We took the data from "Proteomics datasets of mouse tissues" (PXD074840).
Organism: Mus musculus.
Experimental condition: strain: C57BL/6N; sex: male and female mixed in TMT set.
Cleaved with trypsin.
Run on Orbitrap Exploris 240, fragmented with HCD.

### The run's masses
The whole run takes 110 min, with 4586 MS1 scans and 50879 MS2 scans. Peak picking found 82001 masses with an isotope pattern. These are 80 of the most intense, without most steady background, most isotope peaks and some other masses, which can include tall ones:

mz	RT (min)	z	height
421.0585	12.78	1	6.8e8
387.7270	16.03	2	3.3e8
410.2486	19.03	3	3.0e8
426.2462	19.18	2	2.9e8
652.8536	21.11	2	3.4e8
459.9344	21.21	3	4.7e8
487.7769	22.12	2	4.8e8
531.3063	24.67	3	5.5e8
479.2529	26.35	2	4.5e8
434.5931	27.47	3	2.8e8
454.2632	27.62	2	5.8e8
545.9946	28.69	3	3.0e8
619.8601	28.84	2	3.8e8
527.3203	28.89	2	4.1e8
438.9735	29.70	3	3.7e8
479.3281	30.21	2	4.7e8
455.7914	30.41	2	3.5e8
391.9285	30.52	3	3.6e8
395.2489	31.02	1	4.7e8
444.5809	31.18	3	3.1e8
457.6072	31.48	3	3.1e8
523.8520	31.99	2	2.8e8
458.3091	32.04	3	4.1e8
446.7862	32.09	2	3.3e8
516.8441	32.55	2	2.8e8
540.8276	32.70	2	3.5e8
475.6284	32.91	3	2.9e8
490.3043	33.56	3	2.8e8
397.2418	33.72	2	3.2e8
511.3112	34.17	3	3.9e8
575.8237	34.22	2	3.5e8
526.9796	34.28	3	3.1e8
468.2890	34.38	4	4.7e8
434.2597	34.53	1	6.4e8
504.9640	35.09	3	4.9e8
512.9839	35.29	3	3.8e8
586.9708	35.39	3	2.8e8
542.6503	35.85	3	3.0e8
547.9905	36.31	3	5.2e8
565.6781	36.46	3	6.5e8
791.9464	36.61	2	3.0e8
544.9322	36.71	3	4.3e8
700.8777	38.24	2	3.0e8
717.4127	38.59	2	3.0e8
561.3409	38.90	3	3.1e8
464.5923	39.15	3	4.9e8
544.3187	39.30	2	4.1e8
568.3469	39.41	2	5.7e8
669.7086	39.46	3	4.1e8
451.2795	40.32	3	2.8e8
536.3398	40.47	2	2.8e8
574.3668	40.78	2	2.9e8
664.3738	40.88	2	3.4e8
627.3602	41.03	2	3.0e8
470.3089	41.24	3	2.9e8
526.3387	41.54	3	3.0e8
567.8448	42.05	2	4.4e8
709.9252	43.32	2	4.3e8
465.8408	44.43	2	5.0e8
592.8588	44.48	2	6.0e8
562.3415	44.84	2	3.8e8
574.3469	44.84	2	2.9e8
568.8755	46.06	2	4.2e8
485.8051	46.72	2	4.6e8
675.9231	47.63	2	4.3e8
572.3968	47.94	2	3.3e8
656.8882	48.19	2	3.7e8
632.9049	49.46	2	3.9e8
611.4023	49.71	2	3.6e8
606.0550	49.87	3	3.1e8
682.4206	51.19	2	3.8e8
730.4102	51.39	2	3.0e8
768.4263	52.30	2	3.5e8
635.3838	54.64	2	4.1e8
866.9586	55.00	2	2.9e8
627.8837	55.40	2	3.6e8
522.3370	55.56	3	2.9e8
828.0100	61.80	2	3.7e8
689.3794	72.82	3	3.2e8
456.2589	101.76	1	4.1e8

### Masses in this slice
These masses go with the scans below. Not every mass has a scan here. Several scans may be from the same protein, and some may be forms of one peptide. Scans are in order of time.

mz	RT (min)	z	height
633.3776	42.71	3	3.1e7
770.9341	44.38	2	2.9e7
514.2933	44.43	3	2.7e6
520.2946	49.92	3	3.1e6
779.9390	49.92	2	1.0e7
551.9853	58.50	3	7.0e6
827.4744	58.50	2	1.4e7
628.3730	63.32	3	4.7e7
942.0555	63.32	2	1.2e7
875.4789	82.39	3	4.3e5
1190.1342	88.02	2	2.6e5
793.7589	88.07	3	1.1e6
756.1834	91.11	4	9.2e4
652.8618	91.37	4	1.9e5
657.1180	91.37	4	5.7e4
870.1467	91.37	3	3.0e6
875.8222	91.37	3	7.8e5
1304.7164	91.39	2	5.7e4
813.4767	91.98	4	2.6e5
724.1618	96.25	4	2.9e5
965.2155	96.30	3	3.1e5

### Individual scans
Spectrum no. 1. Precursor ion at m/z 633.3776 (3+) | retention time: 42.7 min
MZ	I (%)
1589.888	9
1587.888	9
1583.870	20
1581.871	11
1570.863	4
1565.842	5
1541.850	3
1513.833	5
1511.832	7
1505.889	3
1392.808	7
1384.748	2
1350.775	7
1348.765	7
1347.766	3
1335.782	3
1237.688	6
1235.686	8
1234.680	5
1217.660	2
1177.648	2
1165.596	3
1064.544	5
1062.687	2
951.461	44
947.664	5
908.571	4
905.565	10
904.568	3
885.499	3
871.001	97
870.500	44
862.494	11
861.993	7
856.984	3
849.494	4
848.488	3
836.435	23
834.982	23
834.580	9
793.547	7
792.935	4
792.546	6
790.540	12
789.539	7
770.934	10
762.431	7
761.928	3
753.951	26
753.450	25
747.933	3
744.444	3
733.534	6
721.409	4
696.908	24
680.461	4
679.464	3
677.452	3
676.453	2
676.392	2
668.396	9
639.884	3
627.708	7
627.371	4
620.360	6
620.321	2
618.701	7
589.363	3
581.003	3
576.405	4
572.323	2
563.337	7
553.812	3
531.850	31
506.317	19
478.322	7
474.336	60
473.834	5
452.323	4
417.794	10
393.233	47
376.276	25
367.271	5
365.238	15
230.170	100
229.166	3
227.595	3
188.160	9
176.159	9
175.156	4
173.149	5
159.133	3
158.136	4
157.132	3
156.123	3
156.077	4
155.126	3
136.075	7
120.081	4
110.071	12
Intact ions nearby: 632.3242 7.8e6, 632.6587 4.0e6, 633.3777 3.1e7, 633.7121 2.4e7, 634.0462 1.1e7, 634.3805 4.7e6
Candidates, best first:
#1 [TMT6plex]-YLGGTDDLTK[TMT6plex]K[TMT6plex], high
Protein: Carboxylesterase 1D (Ces1d, Q8VCT4)
Peak annotations:
m/z 230.17: tag ion
m/z 474.34: y4++
m/z 393.23: b1
m/z 951.46: b7
m/z 531.85: y5++
m/z 753.95: y10++ 13C
m/z 753.45: y10++
m/z 376.28: y1
m/z 696.91: y9++
m/z 836.44: b6
m/z 506.32: b2
m/z 365.24: a1
m/z 417.79: y3++
m/z 668.40: y8++
m/z 834.58: y3
m/z 563.34: b3
m/z 1392.81: y9
m/z 478.32: a2
m/z 627.71: prec-NH3+++
m/z 136.08: immonium Y
m/z 733.53: y2
m/z 620.36: b4
m/z 947.66: y4
m/z 367.27: y2++
m/z 1064.54: b8
m/z 627.37: prec-H2O+++
m/z 721.41: b5
m/z 1505.89: y10
m/z 761.93: b10++
m/z 589.36: y6++
m/z 639.88: y7++
m/z 1165.60: b9
m/z 744.44: y10-H2O++
m/z 1335.78: y8
m/z 1062.69: y5

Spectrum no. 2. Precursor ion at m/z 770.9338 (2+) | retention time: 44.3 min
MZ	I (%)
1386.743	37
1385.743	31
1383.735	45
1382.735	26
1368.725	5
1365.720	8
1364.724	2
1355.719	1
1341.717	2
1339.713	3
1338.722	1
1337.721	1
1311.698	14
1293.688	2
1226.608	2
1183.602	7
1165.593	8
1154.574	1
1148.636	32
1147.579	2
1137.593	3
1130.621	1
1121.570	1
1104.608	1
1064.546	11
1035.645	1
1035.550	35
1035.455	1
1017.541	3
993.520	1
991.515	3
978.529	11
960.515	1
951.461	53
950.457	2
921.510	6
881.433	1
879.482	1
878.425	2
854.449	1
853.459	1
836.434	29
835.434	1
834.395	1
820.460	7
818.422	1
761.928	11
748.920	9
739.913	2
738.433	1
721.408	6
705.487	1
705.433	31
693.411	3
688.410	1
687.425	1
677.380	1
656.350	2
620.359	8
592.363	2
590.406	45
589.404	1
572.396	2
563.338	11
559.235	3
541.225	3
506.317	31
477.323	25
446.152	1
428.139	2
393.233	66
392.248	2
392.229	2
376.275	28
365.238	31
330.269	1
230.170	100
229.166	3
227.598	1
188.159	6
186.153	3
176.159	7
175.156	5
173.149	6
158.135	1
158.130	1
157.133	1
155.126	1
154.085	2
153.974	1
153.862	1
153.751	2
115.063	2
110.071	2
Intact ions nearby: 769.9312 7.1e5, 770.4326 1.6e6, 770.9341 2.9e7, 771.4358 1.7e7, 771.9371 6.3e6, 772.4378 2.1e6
Relative to scan 1, this peptide measures about 357.26 Da lighter. Recurring here: that scan's b3, b4, b5, b6, b7, b8, b9 and y1. Shifted by that mass: scan 1's y3 to 477.32 (y2 here), y4 to 590.41 (y3 here), y5 to 705.43 (y4 here), y8 to 978.53 (y7 here), y9 to 1035.55 (y8 here).
Candidates, best first:
#1 [TMT6plex]-YLGGTDDLTK[TMT6plex], high
Protein: Carboxylesterase 1D (Ces1d, Q8VCT4)
Peak annotations:
m/z 230.17: tag ion
m/z 393.23: b1
m/z 951.46: b7
m/z 590.41: y3
m/z 1035.55: y8
m/z 1148.64: y9
m/z 365.24: a1
m/z 705.43: y4
m/z 506.32: b2
m/z 836.43: b6
m/z 376.28: y1
m/z 477.32: y2
m/z 1064.55: b8
m/z 563.34: b3
m/z 761.93: prec-H2O++
m/z 978.53: y7
m/z 620.36: b4
m/z 1165.59: b9
m/z 820.46: y5
m/z 921.51: y6
m/z 721.41: b5
m/z 1137.59: a9
m/z 1017.54: y8-H2O
m/z 693.41: a5
m/z 572.40: y3-H2O
m/z 592.36: a4
m/z 1147.58: b9-H2O
m/z 818.42: b6-H2O
m/z 1130.62: y9-H2O
m/z 960.52: y7-H2O
m/z 687.43: y4-H2O
m/z 688.41: y4-NH3

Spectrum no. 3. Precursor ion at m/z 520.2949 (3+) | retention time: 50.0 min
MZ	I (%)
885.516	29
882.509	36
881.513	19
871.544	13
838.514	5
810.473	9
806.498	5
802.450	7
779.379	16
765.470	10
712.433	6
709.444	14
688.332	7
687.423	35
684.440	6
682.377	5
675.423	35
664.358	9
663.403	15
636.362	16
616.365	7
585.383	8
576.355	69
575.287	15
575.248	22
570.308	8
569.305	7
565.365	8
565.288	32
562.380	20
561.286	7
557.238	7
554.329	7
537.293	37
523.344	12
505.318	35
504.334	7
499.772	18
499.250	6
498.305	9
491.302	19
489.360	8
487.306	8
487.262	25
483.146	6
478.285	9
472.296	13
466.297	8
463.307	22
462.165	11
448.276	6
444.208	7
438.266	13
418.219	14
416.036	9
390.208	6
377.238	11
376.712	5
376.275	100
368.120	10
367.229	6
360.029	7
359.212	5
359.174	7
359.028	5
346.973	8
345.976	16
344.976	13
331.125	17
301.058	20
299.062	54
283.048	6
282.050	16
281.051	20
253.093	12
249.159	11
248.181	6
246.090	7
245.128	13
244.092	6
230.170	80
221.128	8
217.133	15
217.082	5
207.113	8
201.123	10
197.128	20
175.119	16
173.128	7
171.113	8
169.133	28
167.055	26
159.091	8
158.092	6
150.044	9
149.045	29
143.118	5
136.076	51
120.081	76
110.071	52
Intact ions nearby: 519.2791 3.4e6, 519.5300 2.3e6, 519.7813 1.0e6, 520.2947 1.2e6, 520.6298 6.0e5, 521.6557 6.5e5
Candidates, best first:
#1 ISENMIPVVAEK[TMT6plex], high
Protein: Carboxylesterase 1D (Ces1d, Q8VCT4)
Peak annotations:
m/z 376.28: y1
m/z 230.17: tag ion
m/z 576.36: y3
m/z 675.42: y4
m/z 505.32: y2
m/z 575.25: b5
m/z 871.54: y6
m/z 201.12: b2
m/z 487.31: y2-H2O
m/z 688.33: b6
m/z 444.21: b4
m/z 173.13: a2
m/z 557.24: b5-H2O

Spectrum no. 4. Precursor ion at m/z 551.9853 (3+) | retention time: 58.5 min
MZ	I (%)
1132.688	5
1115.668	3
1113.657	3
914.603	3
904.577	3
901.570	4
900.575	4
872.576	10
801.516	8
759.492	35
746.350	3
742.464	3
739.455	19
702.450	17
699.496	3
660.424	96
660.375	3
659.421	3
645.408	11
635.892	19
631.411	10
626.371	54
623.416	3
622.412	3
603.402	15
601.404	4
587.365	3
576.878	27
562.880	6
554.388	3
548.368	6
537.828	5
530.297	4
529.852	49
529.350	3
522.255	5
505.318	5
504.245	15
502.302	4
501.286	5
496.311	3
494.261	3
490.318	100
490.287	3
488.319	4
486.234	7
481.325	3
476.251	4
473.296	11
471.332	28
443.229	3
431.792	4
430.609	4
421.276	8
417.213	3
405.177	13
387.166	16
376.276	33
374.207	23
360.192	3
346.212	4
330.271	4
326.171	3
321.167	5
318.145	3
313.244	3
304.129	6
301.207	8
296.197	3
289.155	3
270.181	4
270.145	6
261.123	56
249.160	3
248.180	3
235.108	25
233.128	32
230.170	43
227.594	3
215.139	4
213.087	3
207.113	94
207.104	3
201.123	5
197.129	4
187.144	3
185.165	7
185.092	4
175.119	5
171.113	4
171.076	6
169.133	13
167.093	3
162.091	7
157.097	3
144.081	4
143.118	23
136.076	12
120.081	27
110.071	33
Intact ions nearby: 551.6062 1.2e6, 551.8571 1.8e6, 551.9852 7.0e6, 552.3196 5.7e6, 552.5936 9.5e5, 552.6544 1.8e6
Candidates, best first:
#1 SFSTVPYIVGINK[TMT6plex], high
Protein: Carboxylesterase 1D (Ces1d, Q8VCT4)
Peak annotations:
m/z 490.32: y2
m/z 660.42: y4
m/z 207.11: a2
m/z 261.12: int. PY
m/z 230.17: tag ion
m/z 759.49: y5
m/z 376.28: y1
m/z 233.13: int. PY-CO
m/z 120.08: immonium F
m/z 235.11: b2
m/z 143.12: int. GI-CO
m/z 374.21: int. PYI
m/z 603.40: y3
m/z 504.25: b5-H2O
m/z 169.13: int. VP-CO
m/z 405.18: b4-H2O
m/z 136.08: immonium Y
m/z 473.30: y2-NH3
m/z 872.58: y6
m/z 304.13: b3-H2O
m/z 1132.69: y8
m/z 522.26: b5
m/z 201.12: int. TV
m/z 197.13: int. VP
m/z 270.18: int. IVG
m/z 171.11: int. GI
m/z 530.30: int. PYIVG
m/z 360.19: int. VPY
m/z 494.26: a5
m/z 1115.67: y8-NH3
m/z 742.46: y5-NH3
m/z 157.10: int. VG

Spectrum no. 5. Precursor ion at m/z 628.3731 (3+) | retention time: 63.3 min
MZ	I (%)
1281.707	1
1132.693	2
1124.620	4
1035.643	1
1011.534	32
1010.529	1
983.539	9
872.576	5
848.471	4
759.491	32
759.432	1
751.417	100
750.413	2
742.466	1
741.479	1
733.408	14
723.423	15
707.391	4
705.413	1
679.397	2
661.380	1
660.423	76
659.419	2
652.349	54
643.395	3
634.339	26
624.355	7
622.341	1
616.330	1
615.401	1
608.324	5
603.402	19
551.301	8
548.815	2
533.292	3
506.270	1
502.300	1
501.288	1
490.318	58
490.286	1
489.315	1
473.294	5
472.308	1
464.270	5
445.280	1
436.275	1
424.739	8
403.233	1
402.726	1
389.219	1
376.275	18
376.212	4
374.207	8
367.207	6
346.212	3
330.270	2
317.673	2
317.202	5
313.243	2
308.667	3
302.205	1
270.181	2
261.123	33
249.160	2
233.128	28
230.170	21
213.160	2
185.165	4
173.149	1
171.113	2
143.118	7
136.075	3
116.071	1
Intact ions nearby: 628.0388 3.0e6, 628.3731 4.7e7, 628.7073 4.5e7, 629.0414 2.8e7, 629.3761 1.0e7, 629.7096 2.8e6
Compared with scan 4, the neutral mass is about 229.16 Da heavier. Shared peaks include that scan's y1, y2, y3, y4, y5, y6 and y8. Moved by the same mass: scan 4's b2 to 464.27, b5 to 751.42.
Candidates, best first:
#1 [TMT6plex]-SFSTVPYIVGINK[TMT6plex], high
Protein: Carboxylesterase 1D (Ces1d, Q8VCT4)
Peak annotations:
m/z 751.42: b5
m/z 660.42: y4
m/z 490.32: y2
m/z 652.35: b4
m/z 261.12: int. PY
m/z 759.49: y5
m/z 1011.53: b7
m/z 233.13: int. PY-CO
m/z 634.34: b4-H2O
m/z 230.17: tag ion
m/z 603.40: y3
m/z 376.28: y1
m/z 723.42: a5
m/z 733.41: b5-H2O
m/z 983.54: a7
m/z 551.30: b3
m/z 374.21: int. PYI
m/z 143.12: int. GI-CO
m/z 624.36: a4
m/z 473.29: y2-NH3
m/z 464.27: b2
m/z 872.58: y6
m/z 317.20: b1
m/z 848.47: b6
m/z 1124.62: b8
m/z 185.17: int. IV-CO
m/z 643.40: y4-NH3
m/z 136.08: immonium Y
m/z 533.29: b3-H2O
m/z 213.16: int. IV
m/z 270.18: int. IVG
m/z 171.11: int. GI
m/z 1132.69: y8
m/z 436.28: a2
m/z 742.47: y5-NH3
m/z 1035.64: y7
m/z 472.31: y2-H2O
m/z 302.21: y3++

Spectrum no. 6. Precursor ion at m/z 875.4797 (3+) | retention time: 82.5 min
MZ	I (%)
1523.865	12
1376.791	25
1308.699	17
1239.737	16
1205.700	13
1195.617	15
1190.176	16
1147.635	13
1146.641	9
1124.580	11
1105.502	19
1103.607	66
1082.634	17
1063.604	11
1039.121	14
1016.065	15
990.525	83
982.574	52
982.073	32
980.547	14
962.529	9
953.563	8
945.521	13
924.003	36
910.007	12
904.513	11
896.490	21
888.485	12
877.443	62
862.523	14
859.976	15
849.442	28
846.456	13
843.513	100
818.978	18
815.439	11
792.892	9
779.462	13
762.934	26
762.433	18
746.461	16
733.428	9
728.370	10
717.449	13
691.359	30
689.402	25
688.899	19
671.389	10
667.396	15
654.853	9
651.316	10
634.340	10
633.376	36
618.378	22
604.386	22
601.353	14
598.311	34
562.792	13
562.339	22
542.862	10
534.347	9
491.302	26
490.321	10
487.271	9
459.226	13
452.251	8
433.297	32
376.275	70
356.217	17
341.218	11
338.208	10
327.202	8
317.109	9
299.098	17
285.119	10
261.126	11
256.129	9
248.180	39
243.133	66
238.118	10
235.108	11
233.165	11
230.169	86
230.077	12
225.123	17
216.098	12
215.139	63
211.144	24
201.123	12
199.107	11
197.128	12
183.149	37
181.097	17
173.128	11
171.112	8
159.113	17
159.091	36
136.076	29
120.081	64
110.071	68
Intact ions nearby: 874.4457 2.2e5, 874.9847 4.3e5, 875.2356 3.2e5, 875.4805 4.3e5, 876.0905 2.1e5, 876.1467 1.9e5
Candidates, best first:
#1 [TMT6plex]-QEFGWIIPTLM[Oxidation]GYPLAEGK[TMT6plex], high
Protein: Carboxylesterase 1D (Ces1d, Q8VCT4)
Peak annotations:
m/z 843.51: y6
m/z 230.17: tag ion
m/z 990.53: b6
m/z 376.28: y1
m/z 1103.61: b7
m/z 120.08: immonium F
m/z 877.44: b5
m/z 633.38: y4
m/z 159.09: immonium W
m/z 433.30: y2
m/z 691.36: b4
m/z 136.08: immonium Y
m/z 849.44: a5
m/z 562.34: y3
m/z 746.46: y5
m/z 459.23: int. PTLM[Oxidation]
m/z 1063.60: y8
m/z 634.34: b3
m/z 487.27: b2
m/z 962.53: a6
m/z 1146.64: y9-CH4SO

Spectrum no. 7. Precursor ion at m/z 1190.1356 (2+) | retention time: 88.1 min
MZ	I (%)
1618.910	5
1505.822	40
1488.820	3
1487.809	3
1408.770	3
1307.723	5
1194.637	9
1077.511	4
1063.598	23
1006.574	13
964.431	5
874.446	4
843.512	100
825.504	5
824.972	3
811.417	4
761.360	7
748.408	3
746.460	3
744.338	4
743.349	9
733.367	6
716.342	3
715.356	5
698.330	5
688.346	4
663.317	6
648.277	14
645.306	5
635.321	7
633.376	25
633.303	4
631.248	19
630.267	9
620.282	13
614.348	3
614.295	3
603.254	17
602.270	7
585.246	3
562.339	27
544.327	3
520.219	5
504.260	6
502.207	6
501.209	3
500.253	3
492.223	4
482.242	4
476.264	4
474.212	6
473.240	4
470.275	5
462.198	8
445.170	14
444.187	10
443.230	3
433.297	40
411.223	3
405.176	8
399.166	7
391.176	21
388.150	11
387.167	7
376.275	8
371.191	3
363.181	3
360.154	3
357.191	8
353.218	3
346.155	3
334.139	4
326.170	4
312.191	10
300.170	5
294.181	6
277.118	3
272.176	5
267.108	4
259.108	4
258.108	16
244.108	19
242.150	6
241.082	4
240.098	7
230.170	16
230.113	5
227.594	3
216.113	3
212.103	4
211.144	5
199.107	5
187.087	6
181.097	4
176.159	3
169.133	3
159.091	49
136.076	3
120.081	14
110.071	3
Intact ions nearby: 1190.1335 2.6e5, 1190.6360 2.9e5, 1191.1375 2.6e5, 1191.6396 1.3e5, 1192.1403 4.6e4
Against scan 6, this peptide measures about 245.16 Da lighter. The peaks in common include that scan's y1, y2, y3, y4, y5, y6 and y8.
Candidates, best first:
#1 QEFGWIIPTLMGYPLAEGK[TMT6plex], high
Protein: Carboxylesterase 1D (Ces1d, Q8VCT4)
Peak annotations:
m/z 843.51: y6
m/z 159.09: immonium W
m/z 433.30: y2
m/z 1505.82: y12
m/z 562.34: y3
m/z 633.38: y4
m/z 1063.60: y8
m/z 391.18: int. FGW
m/z 244.11: int. GW
m/z 631.25: b5-NH3
m/z 230.17: tag ion
m/z 258.11: b2
m/z 120.08: immonium F
m/z 445.17: b4-NH3
m/z 648.28: b5
m/z 1006.57: y7
m/z 620.28: a5
m/z 388.15: b3-NH3
m/z 444.19: b4-H2O
m/z 312.19: int. IPT
m/z 1194.64: y9
m/z 630.27: b5-H2O
m/z 743.35: b6-H2O
m/z 405.18: b3
m/z 462.20: b4
m/z 376.28: y1
m/z 357.19: int. GWI
m/z 761.36: b6
m/z 240.10: b2-H2O
m/z 387.17: b3-H2O
m/z 504.26: int. FGWI
m/z 733.37: a6
m/z 294.18: int. IPT-H2O
m/z 663.32: int. PTLMGY
m/z 1618.91: y13
m/z 230.11: a2
m/z 272.18: int. WI-CO
m/z 1307.72: y10
m/z 470.28: int. GWII
m/z 199.11: int. PT
m/z 300.17: int. WI
m/z 211.14: int. IP
m/z 825.50: y6-H2O
m/z 520.22: int. EFGW
m/z 181.10: int. PT-H2O
m/z 241.08: b2-NH3
m/z 334.14: int. EFG
m/z 874.45: b7
m/z 744.34: b6-NH3
m/z 259.11: int. EF-H2O
m/z 371.19: int. LAEG
m/z 746.46: y5
m/z 411.22: int. PLAE
m/z 500.25: int. PTLMG
m/z 216.11: int. GW-CO
m/z 136.08: immonium Y
m/z 1408.77: y11
m/z 544.33: y3-H2O
m/z 1488.82: y12-H2O 13C
m/z 443.23: int. PTLM
m/z 277.12: int. EF
m/z 1487.81: y12-H2O

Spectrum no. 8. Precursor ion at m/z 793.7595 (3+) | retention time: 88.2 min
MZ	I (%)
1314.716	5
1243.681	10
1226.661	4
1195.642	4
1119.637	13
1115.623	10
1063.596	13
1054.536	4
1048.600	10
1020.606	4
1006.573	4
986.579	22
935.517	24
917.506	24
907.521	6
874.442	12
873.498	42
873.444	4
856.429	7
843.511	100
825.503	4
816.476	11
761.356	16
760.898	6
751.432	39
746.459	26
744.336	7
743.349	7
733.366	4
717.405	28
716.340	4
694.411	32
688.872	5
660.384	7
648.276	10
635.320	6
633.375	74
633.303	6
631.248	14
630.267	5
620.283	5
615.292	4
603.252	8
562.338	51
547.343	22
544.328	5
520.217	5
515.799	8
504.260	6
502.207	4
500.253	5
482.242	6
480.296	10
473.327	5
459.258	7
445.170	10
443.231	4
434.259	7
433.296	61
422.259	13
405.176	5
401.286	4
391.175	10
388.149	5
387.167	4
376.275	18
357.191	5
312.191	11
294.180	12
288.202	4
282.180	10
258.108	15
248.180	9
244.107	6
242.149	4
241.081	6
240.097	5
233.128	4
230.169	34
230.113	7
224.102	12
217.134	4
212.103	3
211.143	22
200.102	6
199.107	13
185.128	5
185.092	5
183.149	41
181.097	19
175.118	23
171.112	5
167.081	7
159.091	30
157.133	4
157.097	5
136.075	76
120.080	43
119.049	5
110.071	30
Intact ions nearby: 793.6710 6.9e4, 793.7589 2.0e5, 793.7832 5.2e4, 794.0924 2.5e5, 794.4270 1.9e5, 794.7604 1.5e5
The same neutral mass as scan 7, in a different charge state and at about the same time. Shared peaks include scan 7's y1, y2, y3, y4, y5, y6, y7 and y8.
Candidates, best first:
#1 QEFGWIIPTLMGYPLAEGK[TMT6plex], high
Protein: Carboxylesterase 1D (Ces1d, Q8VCT4)
Peak annotations:
m/z 843.51: y6
m/z 136.08: immonium Y
m/z 633.38: y4
m/z 433.30: y2
m/z 562.34: y3
m/z 120.08: immonium F
m/z 183.15: int. IP-CO
m/z 230.17: tag ion
m/z 159.09: immonium W
m/z 746.46: y5
m/z 211.14: int. IP
m/z 181.10: int. PT-H2O
m/z 376.28: y1
m/z 761.36: b6
m/z 258.11: b2
m/z 631.25: b5-NH3
m/z 422.26: y6++
m/z 199.11: int. PT
m/z 1063.60: y8
m/z 294.18: int. IPT-H2O
m/z 874.44: b7
m/z 312.19: int. IPT
m/z 391.18: int. FGW
m/z 282.18: int. PLA
m/z 648.28: b5
m/z 445.17: b4-NH3
m/z 743.35: b6-H2O
m/z 856.43: b7-H2O
m/z 744.34: b6-NH3
m/z 230.11: a2
m/z 241.08: b2-NH3
m/z 504.26: int. FGWI
m/z 244.11: int. GW
m/z 171.11: int. PT-CO
m/z 405.18: b3
m/z 620.28: a5
m/z 185.13: int. LA
m/z 500.25: int. PTLMG
m/z 240.10: b2-H2O
m/z 630.27: b5-H2O
m/z 544.33: y3-H2O
m/z 357.19: int. GWI
m/z 388.15: b3-NH3
m/z 520.22: int. EFGW
m/z 387.17: b3-H2O
m/z 733.37: a6
m/z 157.13: int. LA-CO
m/z 1006.57: y7
m/z 825.50: y6-H2O
m/z 443.23: int. PTLM
m/z 1054.54: b9-H2O

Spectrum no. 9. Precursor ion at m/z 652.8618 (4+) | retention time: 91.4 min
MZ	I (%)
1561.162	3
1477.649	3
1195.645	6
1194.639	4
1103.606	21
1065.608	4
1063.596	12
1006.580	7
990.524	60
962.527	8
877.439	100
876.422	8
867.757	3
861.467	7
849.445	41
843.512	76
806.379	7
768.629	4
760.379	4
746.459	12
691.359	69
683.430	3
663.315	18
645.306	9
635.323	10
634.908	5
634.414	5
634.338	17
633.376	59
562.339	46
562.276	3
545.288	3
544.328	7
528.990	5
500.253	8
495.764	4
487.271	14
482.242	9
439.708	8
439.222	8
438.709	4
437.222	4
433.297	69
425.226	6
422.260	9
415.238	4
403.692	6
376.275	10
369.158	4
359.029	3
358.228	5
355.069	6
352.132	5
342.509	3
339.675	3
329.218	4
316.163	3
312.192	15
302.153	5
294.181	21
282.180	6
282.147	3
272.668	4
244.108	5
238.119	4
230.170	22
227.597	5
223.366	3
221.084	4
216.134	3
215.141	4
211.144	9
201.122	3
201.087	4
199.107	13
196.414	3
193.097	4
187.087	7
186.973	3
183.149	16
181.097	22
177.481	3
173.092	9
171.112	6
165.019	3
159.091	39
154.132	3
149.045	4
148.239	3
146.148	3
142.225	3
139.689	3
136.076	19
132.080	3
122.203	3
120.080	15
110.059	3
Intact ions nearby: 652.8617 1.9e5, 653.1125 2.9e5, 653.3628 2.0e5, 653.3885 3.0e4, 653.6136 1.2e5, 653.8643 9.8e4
Against scan 8, the neutral mass is about 229.16 Da heavier. Shared peaks include that scan's y2, y3, y4, y5, y6, y6++, y7 and y8. Shifted by that mass: scan 8's b2 to 487.27, b3 to 634.34, b5 to 877.44, b6 to 990.52, b7 to 1103.61.
Candidates, best first:
#1 [TMT6plex]-QEFGWIIPTLMGYPLAEGK[TMT6plex], high
Protein: Carboxylesterase 1D (Ces1d, Q8VCT4)
Peak annotations:
m/z 877.44: b5
m/z 843.51: y6
m/z 691.36: b4
m/z 433.30: y2
m/z 990.52: b6
m/z 633.38: y4
m/z 562.34: y3
m/z 849.45: a5
m/z 159.09: immonium W
m/z 230.17: tag ion
m/z 181.10: int. PT-H2O
m/z 1103.61: b7
m/z 294.18: int. IPT-H2O
m/z 136.08: immonium Y
m/z 663.32: int. PTLMGY
m/z 634.34: b3
m/z 183.15: int. IP-CO
m/z 312.19: int. IPT
m/z 120.08: immonium F
m/z 487.27: b2
m/z 199.11: int. PT
m/z 746.46: y5
m/z 1063.60: y8
m/z 376.28: y1
m/z 211.14: int. IP
m/z 422.26: y6++
m/z 173.09: int. AE-CO
m/z 962.53: a6
m/z 500.25: int. PTLMG
m/z 1006.58: y7
m/z 544.33: y3-H2O
m/z 171.11: int. PT-CO
m/z 282.18: int. PLA
m/z 358.23: b1
m/z 244.11: int. GW
m/z 302.15: int. LMG
m/z 352.13: int. MGY
m/z 201.09: int. AE
m/z 272.67: y3-H2O++
m/z 1194.64: y9
m/z 215.14: int. TL

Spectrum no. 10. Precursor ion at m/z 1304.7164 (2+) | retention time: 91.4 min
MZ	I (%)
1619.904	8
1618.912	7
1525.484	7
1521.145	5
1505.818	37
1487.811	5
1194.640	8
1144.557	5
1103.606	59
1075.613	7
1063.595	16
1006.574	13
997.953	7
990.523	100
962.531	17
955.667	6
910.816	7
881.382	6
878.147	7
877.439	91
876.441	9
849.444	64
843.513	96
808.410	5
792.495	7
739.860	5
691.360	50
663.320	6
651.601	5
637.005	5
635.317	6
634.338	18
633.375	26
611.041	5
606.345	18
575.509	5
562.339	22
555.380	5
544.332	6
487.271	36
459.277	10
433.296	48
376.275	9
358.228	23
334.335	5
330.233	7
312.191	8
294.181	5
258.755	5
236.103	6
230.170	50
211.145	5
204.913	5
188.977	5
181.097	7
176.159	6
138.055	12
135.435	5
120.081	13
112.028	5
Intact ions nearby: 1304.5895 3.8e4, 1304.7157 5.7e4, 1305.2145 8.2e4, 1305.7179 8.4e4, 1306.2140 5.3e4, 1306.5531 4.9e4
Same neutral mass as scan 9, at another charge and at about the same time. Shared peaks include scan 9's y1, y2, y3, y4, y6, y7, y8 and y9.
Candidates, best first:
#1 [TMT6plex]-QEFGWIIPTLMGYPLAEGK[TMT6plex], high
Protein: Carboxylesterase 1D (Ces1d, Q8VCT4)
Peak annotations:
m/z 990.52: b6
m/z 843.51: y6
m/z 877.44: b5
m/z 849.44: a5
m/z 1103.61: b7
m/z 691.36: b4
m/z 230.17: tag ion
m/z 433.30: y2
m/z 1505.82: y12
m/z 487.27: b2
m/z 633.38: y4
m/z 358.23: b1
m/z 562.34: y3
m/z 606.35: a3
m/z 634.34: b3
m/z 962.53: a6
m/z 1063.60: y8
m/z 120.08: immonium F
m/z 1006.57: y7
m/z 459.28: a2
m/z 376.28: y1
m/z 1619.90: y13 13C
m/z 312.19: int. IPT
m/z 1194.64: y9
m/z 1075.61: a7
m/z 330.23: a1
m/z 1618.91: y13
m/z 663.32: int. PTLMGY
m/z 544.33: y3-H2O
m/z 294.18: int. IPT-H2O
m/z 211.15: int. IP
m/z 1487.81: y12-H2O

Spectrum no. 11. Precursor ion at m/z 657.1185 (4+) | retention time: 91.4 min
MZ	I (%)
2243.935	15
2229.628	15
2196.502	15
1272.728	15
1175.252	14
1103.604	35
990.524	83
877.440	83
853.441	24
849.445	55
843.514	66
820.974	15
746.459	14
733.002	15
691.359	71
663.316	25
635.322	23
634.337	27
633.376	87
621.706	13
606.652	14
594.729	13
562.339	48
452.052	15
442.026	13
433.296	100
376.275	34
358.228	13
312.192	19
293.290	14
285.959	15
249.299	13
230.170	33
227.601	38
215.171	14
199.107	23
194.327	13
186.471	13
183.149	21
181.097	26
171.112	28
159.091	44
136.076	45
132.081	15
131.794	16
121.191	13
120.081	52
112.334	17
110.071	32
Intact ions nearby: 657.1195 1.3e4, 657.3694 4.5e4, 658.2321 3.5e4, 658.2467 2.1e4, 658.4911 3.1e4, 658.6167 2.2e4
Candidates, best first:
#1 [TMT6plex]-QEFGWIIPTLM[Oxidation]GYPLAEGK[TMT6plex] via the M+1 peak, fairly high
Protein: Carboxylesterase 1D (Ces1d, Q8VCT4)
Peak annotations:
m/z 433.30: y2
m/z 633.38: y4
m/z 990.52: b6
m/z 877.44: b5
m/z 691.36: b4
m/z 843.51: y6
m/z 849.45: a5
m/z 120.08: immonium F
m/z 562.34: y3
m/z 136.08: immonium Y
m/z 159.09: immonium W
m/z 1103.60: b7
m/z 376.28: y1
m/z 230.17: tag ion
m/z 171.11: int. PT-CO
m/z 634.34: b3
m/z 181.10: int. PT-H2O
m/z 199.11: int. PT
m/z 312.19: int. IPT
m/z 746.46: y5
m/z 358.23: b1

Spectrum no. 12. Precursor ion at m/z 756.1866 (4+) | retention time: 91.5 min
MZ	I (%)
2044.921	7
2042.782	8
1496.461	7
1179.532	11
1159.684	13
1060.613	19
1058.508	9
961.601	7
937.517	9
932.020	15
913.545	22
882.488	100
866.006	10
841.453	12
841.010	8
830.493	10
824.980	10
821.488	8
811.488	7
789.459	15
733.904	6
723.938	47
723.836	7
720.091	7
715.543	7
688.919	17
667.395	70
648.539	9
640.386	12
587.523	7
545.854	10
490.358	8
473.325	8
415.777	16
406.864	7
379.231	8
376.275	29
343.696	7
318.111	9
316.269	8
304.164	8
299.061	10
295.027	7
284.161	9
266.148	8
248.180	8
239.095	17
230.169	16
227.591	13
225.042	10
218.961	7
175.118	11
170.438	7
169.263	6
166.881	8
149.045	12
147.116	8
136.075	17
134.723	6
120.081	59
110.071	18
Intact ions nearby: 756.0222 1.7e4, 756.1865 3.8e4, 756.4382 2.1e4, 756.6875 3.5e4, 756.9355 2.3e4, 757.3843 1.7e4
Candidates, best first:
#1 [TMT6plex]-KK[TMT6plex]DLFQDLMADVVFGVPSVIVSR, fairly high
#2 K[TMT6plex]K[TMT6plex]DLFQDLMADVVFGVPSVIVSR, very low
Protein: Carboxylesterase 1D (Ces1d, Q8VCT4)
Peak annotations, assuming the first:
m/z 882.49: b11++
m/z 667.40: b7++
m/z 120.08: immonium F
m/z 723.94: b8++
m/z 913.55: y9
m/z 1060.61: y10
m/z 230.17: tag ion
m/z 415.78: b3++
m/z 932.02: b12++
m/z 789.46: b9++
m/z 1159.68: y11
m/z 175.12: y1
m/z 545.85: b5++
m/z 824.98: b10++
m/z 318.11: int. MAD
m/z 284.16: int. VPS
m/z 379.23: y7++
m/z 266.15: int. VPS-H2O
m/z 304.16: int. VFG

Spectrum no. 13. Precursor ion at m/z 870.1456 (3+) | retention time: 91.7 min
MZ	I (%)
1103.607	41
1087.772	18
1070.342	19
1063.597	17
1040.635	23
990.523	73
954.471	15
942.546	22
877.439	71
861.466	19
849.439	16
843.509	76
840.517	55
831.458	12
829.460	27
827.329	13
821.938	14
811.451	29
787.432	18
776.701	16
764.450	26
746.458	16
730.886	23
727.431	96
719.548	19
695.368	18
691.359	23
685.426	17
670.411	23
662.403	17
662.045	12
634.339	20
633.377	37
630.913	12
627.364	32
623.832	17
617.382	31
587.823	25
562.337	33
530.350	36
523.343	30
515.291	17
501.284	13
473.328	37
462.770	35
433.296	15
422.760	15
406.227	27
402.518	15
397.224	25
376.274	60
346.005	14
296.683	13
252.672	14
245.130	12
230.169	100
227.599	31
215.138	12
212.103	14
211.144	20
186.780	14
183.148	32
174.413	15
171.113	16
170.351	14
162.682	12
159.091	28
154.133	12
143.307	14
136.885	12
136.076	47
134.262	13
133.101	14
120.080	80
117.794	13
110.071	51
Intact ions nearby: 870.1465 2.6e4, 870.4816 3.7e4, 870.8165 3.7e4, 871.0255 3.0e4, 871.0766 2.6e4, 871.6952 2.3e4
Same neutral mass as scan 9, at another charge and at about the same time. The peaks in common include scan 9's b7, y1, y2, y3, y4, y5, y6 and y8.
Candidates, best first:
#1 [TMT6plex]-QEFGWIIPTLMGYPLAEGK[TMT6plex], high
Protein: Carboxylesterase 1D (Ces1d, Q8VCT4)
Peak annotations:
m/z 230.17: tag ion
m/z 120.08: immonium F
m/z 843.51: y6
m/z 990.52: b6
m/z 877.44: b5
m/z 376.27: y1
m/z 136.08: immonium Y
m/z 1103.61: b7
m/z 633.38: y4
m/z 562.34: y3
m/z 159.09: immonium W
m/z 691.36: b4
m/z 634.34: b3
m/z 1063.60: y8
m/z 849.44: a5
m/z 746.46: y5
m/z 433.30: y2

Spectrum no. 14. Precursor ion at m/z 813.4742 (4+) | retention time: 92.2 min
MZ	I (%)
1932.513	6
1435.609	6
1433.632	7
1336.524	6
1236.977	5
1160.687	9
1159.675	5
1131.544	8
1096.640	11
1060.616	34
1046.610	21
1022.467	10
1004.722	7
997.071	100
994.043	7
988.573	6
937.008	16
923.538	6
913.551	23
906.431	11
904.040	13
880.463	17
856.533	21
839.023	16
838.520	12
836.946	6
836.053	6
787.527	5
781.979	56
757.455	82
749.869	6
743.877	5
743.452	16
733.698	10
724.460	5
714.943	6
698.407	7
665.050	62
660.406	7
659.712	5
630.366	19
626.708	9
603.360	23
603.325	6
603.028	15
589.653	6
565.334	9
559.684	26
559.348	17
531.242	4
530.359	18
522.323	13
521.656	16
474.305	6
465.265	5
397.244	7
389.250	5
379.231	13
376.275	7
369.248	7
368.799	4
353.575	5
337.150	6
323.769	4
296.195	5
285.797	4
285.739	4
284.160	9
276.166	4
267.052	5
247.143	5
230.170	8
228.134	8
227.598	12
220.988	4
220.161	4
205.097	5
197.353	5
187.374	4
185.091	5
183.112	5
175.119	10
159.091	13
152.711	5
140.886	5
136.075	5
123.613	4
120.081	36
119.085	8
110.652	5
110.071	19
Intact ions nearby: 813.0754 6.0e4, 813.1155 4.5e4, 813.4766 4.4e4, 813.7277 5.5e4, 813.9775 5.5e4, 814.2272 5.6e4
Relative to scan 12, this peptide measures about 229.15 Da heavier. The peaks in common include scan 12's y1, y7++, y9, y10 and y11. Moved by the same mass, divided by the ion's charge: scan 12's b3++ to 530.36, b7++ to 781.98, b8++ to 838.52, b9++ to 904.04, b11++ to 997.07.
Candidates, best first:
#1 [TMT6plex]-K[TMT6plex]K[TMT6plex]DLFQDLMADVVFGVPSVIVSR, high
Protein: Carboxylesterase 1D (Ces1d, Q8VCT4)
Peak annotations:
m/z 997.07: b11++
m/z 757.46: y7
m/z 665.05: b11+++
m/z 781.98: b7++
m/z 120.08: immonium F
m/z 1060.62: y10
m/z 559.68: b8+++ 13C
m/z 913.55: y9
m/z 603.36: b9+++ 13C
m/z 856.53: y8
m/z 1046.61: b12++
m/z 530.36: b3++
m/z 559.35: b8+++
m/z 521.66: b7+++
m/z 839.02: b8++ 13C
m/z 603.03: b9+++
m/z 904.04: b9++
m/z 379.23: y7++
m/z 838.52: b8++
m/z 175.12: y1
m/z 284.16: int. VPS
m/z 626.71: b10+++
m/z 230.17: tag ion
m/z 397.24: int. PSVI
m/z 660.41: y6
m/z 474.31: y4
m/z 724.46: b6++
m/z 247.14: int. VF
m/z 205.10: int. FG
m/z 185.09: int. PS
m/z 1159.68: y11
Likely interfering peptide: [TMT6plex]-LASEILMQNWDAAMEDLTR, 3+, precursor 812.74. Ions: y2 276.17, y3 389.25, b4 630.37, b5 743.45, y8 906.43

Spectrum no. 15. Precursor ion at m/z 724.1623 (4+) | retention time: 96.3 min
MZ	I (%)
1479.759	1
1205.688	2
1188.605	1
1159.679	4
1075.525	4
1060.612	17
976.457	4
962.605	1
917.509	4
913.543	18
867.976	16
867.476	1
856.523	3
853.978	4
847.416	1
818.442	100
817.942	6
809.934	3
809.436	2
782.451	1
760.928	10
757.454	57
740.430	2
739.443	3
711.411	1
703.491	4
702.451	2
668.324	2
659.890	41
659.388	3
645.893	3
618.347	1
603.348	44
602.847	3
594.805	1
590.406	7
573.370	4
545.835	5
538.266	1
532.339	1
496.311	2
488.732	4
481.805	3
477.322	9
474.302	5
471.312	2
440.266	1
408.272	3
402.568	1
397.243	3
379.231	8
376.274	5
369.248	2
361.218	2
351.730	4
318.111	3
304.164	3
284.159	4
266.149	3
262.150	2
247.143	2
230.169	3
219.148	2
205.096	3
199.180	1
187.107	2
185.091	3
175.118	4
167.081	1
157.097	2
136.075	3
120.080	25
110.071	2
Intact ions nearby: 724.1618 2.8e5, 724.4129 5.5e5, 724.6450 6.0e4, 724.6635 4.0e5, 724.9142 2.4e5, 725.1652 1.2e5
Compared with scan 12, the neutral mass is about 128.10 Da lighter. Shared peaks include that scan's y1, y7++, y9, y10 and y11. Shifted by that mass, divided by the ion's charge: scan 12's b3++ to 351.73 (b2++ here), b5++ to 481.81 (b4++ here), b7++ to 603.35 (b6++ here), b8++ to 659.89 (b7++ here), b10++ to 760.93 (b9++ here).
Candidates, best first:
#1 [TMT6plex]-K[TMT6plex]DLFQDLMADVVFGVPSVIVSR, high
Protein: Carboxylesterase 1D (Ces1d, Q8VCT4)
Peak annotations:
m/z 818.44: b10++
m/z 757.45: y7
m/z 603.35: b6++
m/z 659.89: b7++
m/z 120.08: immonium F
m/z 913.54: y9
m/z 1060.61: y10
m/z 867.98: b11++
m/z 760.93: b9++
m/z 379.23: y7++
m/z 545.84: b5++
m/z 474.30: y4
m/z 284.16: int. VPS
m/z 917.51: b12++
m/z 351.73: b2++
m/z 573.37: y5
m/z 1159.68: y11
m/z 175.12: y1
m/z 266.15: int. VPS-H2O
m/z 205.10: int. FG
m/z 230.17: tag ion
m/z 856.52: y8
m/z 397.24: int. PSVI
m/z 481.81: b4++
m/z 809.93: b10-NH3++
m/z 304.16: int. VFG
m/z 408.27: b3++
m/z 739.44: y7-H2O
m/z 318.11: int. MAD
m/z 185.09: int. PS
m/z 361.22: y3
m/z 247.14: int. VF
m/z 219.15: int. VF-CO
m/z 1205.69: b6
m/z 702.45: b2
m/z 740.43: y7-NH3
m/z 157.10: int. GV
m/z 262.15: y2
m/z 187.11: int. SV
m/z 809.44: b10-H2O++
m/z 496.31: int. PSVIV
m/z 167.08: int. PS-H2O
m/z 962.61: b4

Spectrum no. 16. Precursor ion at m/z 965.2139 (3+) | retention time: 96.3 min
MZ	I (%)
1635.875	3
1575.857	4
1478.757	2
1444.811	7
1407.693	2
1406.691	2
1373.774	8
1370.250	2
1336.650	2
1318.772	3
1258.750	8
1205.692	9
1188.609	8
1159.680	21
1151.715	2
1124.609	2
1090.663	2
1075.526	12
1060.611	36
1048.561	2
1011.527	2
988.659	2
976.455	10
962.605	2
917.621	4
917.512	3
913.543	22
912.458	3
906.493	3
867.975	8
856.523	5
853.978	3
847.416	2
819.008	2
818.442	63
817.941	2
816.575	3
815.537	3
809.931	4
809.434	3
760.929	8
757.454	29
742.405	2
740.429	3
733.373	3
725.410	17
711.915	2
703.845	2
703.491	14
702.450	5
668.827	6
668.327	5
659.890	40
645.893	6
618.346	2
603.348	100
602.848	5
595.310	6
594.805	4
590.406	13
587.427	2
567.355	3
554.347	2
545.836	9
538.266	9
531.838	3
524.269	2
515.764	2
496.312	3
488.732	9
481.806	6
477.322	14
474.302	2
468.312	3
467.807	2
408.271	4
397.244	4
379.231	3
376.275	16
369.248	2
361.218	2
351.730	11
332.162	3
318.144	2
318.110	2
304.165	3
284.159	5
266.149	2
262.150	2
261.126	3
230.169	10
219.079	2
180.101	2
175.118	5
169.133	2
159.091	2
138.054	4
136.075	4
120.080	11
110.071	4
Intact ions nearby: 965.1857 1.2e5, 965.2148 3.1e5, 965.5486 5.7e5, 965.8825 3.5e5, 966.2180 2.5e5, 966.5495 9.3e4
Same neutral mass as scan 15, at another charge and at about the same time. The peaks in common include that scan's y3, y4, y7, y7++, y8, y9, y10 and y11.
Candidates, best first:
#1 [TMT6plex]-K[TMT6plex]DLFQDLMADVVFGVPSVIVSR, high
Protein: Carboxylesterase 1D (Ces1d, Q8VCT4)
Peak annotations:
m/z 603.35: b6++
m/z 818.44: b10++
m/z 659.89: b7++
m/z 1060.61: y10
m/z 757.45: y7
m/z 913.54: y9
m/z 1159.68: y11
m/z 725.41: b8++
m/z 351.73: b2++
m/z 120.08: immonium F
m/z 230.17: tag ion
m/z 545.84: b5++
m/z 1205.69: b6
m/z 867.98: b11++
m/z 760.93: b9++
m/z 1258.75: y12
m/z 1373.77: y13
m/z 1444.81: y14
m/z 481.81: b4++
m/z 175.12: y1
m/z 856.52: y8
m/z 702.45: b2
m/z 284.16: int. VPS
m/z 1575.86: y15
m/z 809.93: b10-NH3++
m/z 408.27: b3++
m/z 397.24: int. PSVI
m/z 809.43: b10-H2O++
m/z 1318.77: b7
m/z 815.54: b3
m/z 496.31: int. PSVIV
m/z 740.43: y7-NH3
m/z 304.17: int. VFG
m/z 1635.88: b10
m/z 917.51: b12++
m/z 379.23: y7++
m/z 962.61: b4
m/z 474.30: y4
m/z 587.43: b1
m/z 361.22: y3
m/z 266.15: int. VPS-H2O
m/z 1090.66: b5
m/z 262.15: y2
m/z 318.11: int. MAD

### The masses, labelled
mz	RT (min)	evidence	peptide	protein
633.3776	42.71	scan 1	[TMT6plex]-YLGGTDDLTK[TMT6plex]K[TMT6plex]	Ces1d
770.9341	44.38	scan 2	[TMT6plex]-YLGGTDDLTK[TMT6plex]	Ces1d
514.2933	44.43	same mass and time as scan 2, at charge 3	[TMT6plex]-YLGGTDDLTK[TMT6plex]	Ces1d
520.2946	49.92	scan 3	ISENMIPVVAEK[TMT6plex]	Ces1d
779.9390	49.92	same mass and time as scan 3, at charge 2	ISENMIPVVAEK[TMT6plex]	Ces1d
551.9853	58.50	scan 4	SFSTVPYIVGINK[TMT6plex]	Ces1d
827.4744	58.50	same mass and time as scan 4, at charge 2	SFSTVPYIVGINK[TMT6plex]	Ces1d
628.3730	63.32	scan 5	[TMT6plex]-SFSTVPYIVGINK[TMT6plex]	Ces1d
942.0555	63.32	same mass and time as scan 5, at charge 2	[TMT6plex]-SFSTVPYIVGINK[TMT6plex]	Ces1d
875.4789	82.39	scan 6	[TMT6plex]-QEFGWIIPTLM[Oxidation]GYPLAEGK[TMT6plex]	Ces1d
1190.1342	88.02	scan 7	QEFGWIIPTLMGYPLAEGK[TMT6plex]	Ces1d
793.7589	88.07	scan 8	QEFGWIIPTLMGYPLAEGK[TMT6plex]	Ces1d
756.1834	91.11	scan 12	[TMT6plex]-KK[TMT6plex]DLFQDLMADVVFGVPSVIVSR (site uncertain)	Ces1d
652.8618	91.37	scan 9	[TMT6plex]-QEFGWIIPTLMGYPLAEGK[TMT6plex]	Ces1d
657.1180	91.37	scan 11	[TMT6plex]-QEFGWIIPTLM[Oxidation]GYPLAEGK[TMT6plex] via the M+1 peak	Ces1d
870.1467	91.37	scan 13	[TMT6plex]-QEFGWIIPTLMGYPLAEGK[TMT6plex]	Ces1d
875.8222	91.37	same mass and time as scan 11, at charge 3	[TMT6plex]-QEFGWIIPTLM[Oxidation]GYPLAEGK[TMT6plex] via the M+1 peak	Ces1d
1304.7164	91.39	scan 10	[TMT6plex]-QEFGWIIPTLMGYPLAEGK[TMT6plex]	Ces1d
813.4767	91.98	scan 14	[TMT6plex]-K[TMT6plex]K[TMT6plex]DLFQDLMADVVFGVPSVIVSR	Ces1d
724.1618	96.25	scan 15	[TMT6plex]-K[TMT6plex]DLFQDLMADVVFGVPSVIVSR	Ces1d
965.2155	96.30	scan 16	[TMT6plex]-K[TMT6plex]DLFQDLMADVVFGVPSVIVSR	Ces1d

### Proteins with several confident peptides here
- Scans 1, 2, 3, 4, 5, 6, 7, 8, 9, 10, 11, 12, 13, 14, 15 and 16: 7 peptides of Carboxylesterase 1D (Ces1d, Q8VCT4). These scans cover residues 339-370 and 389-433 of its 565 residues.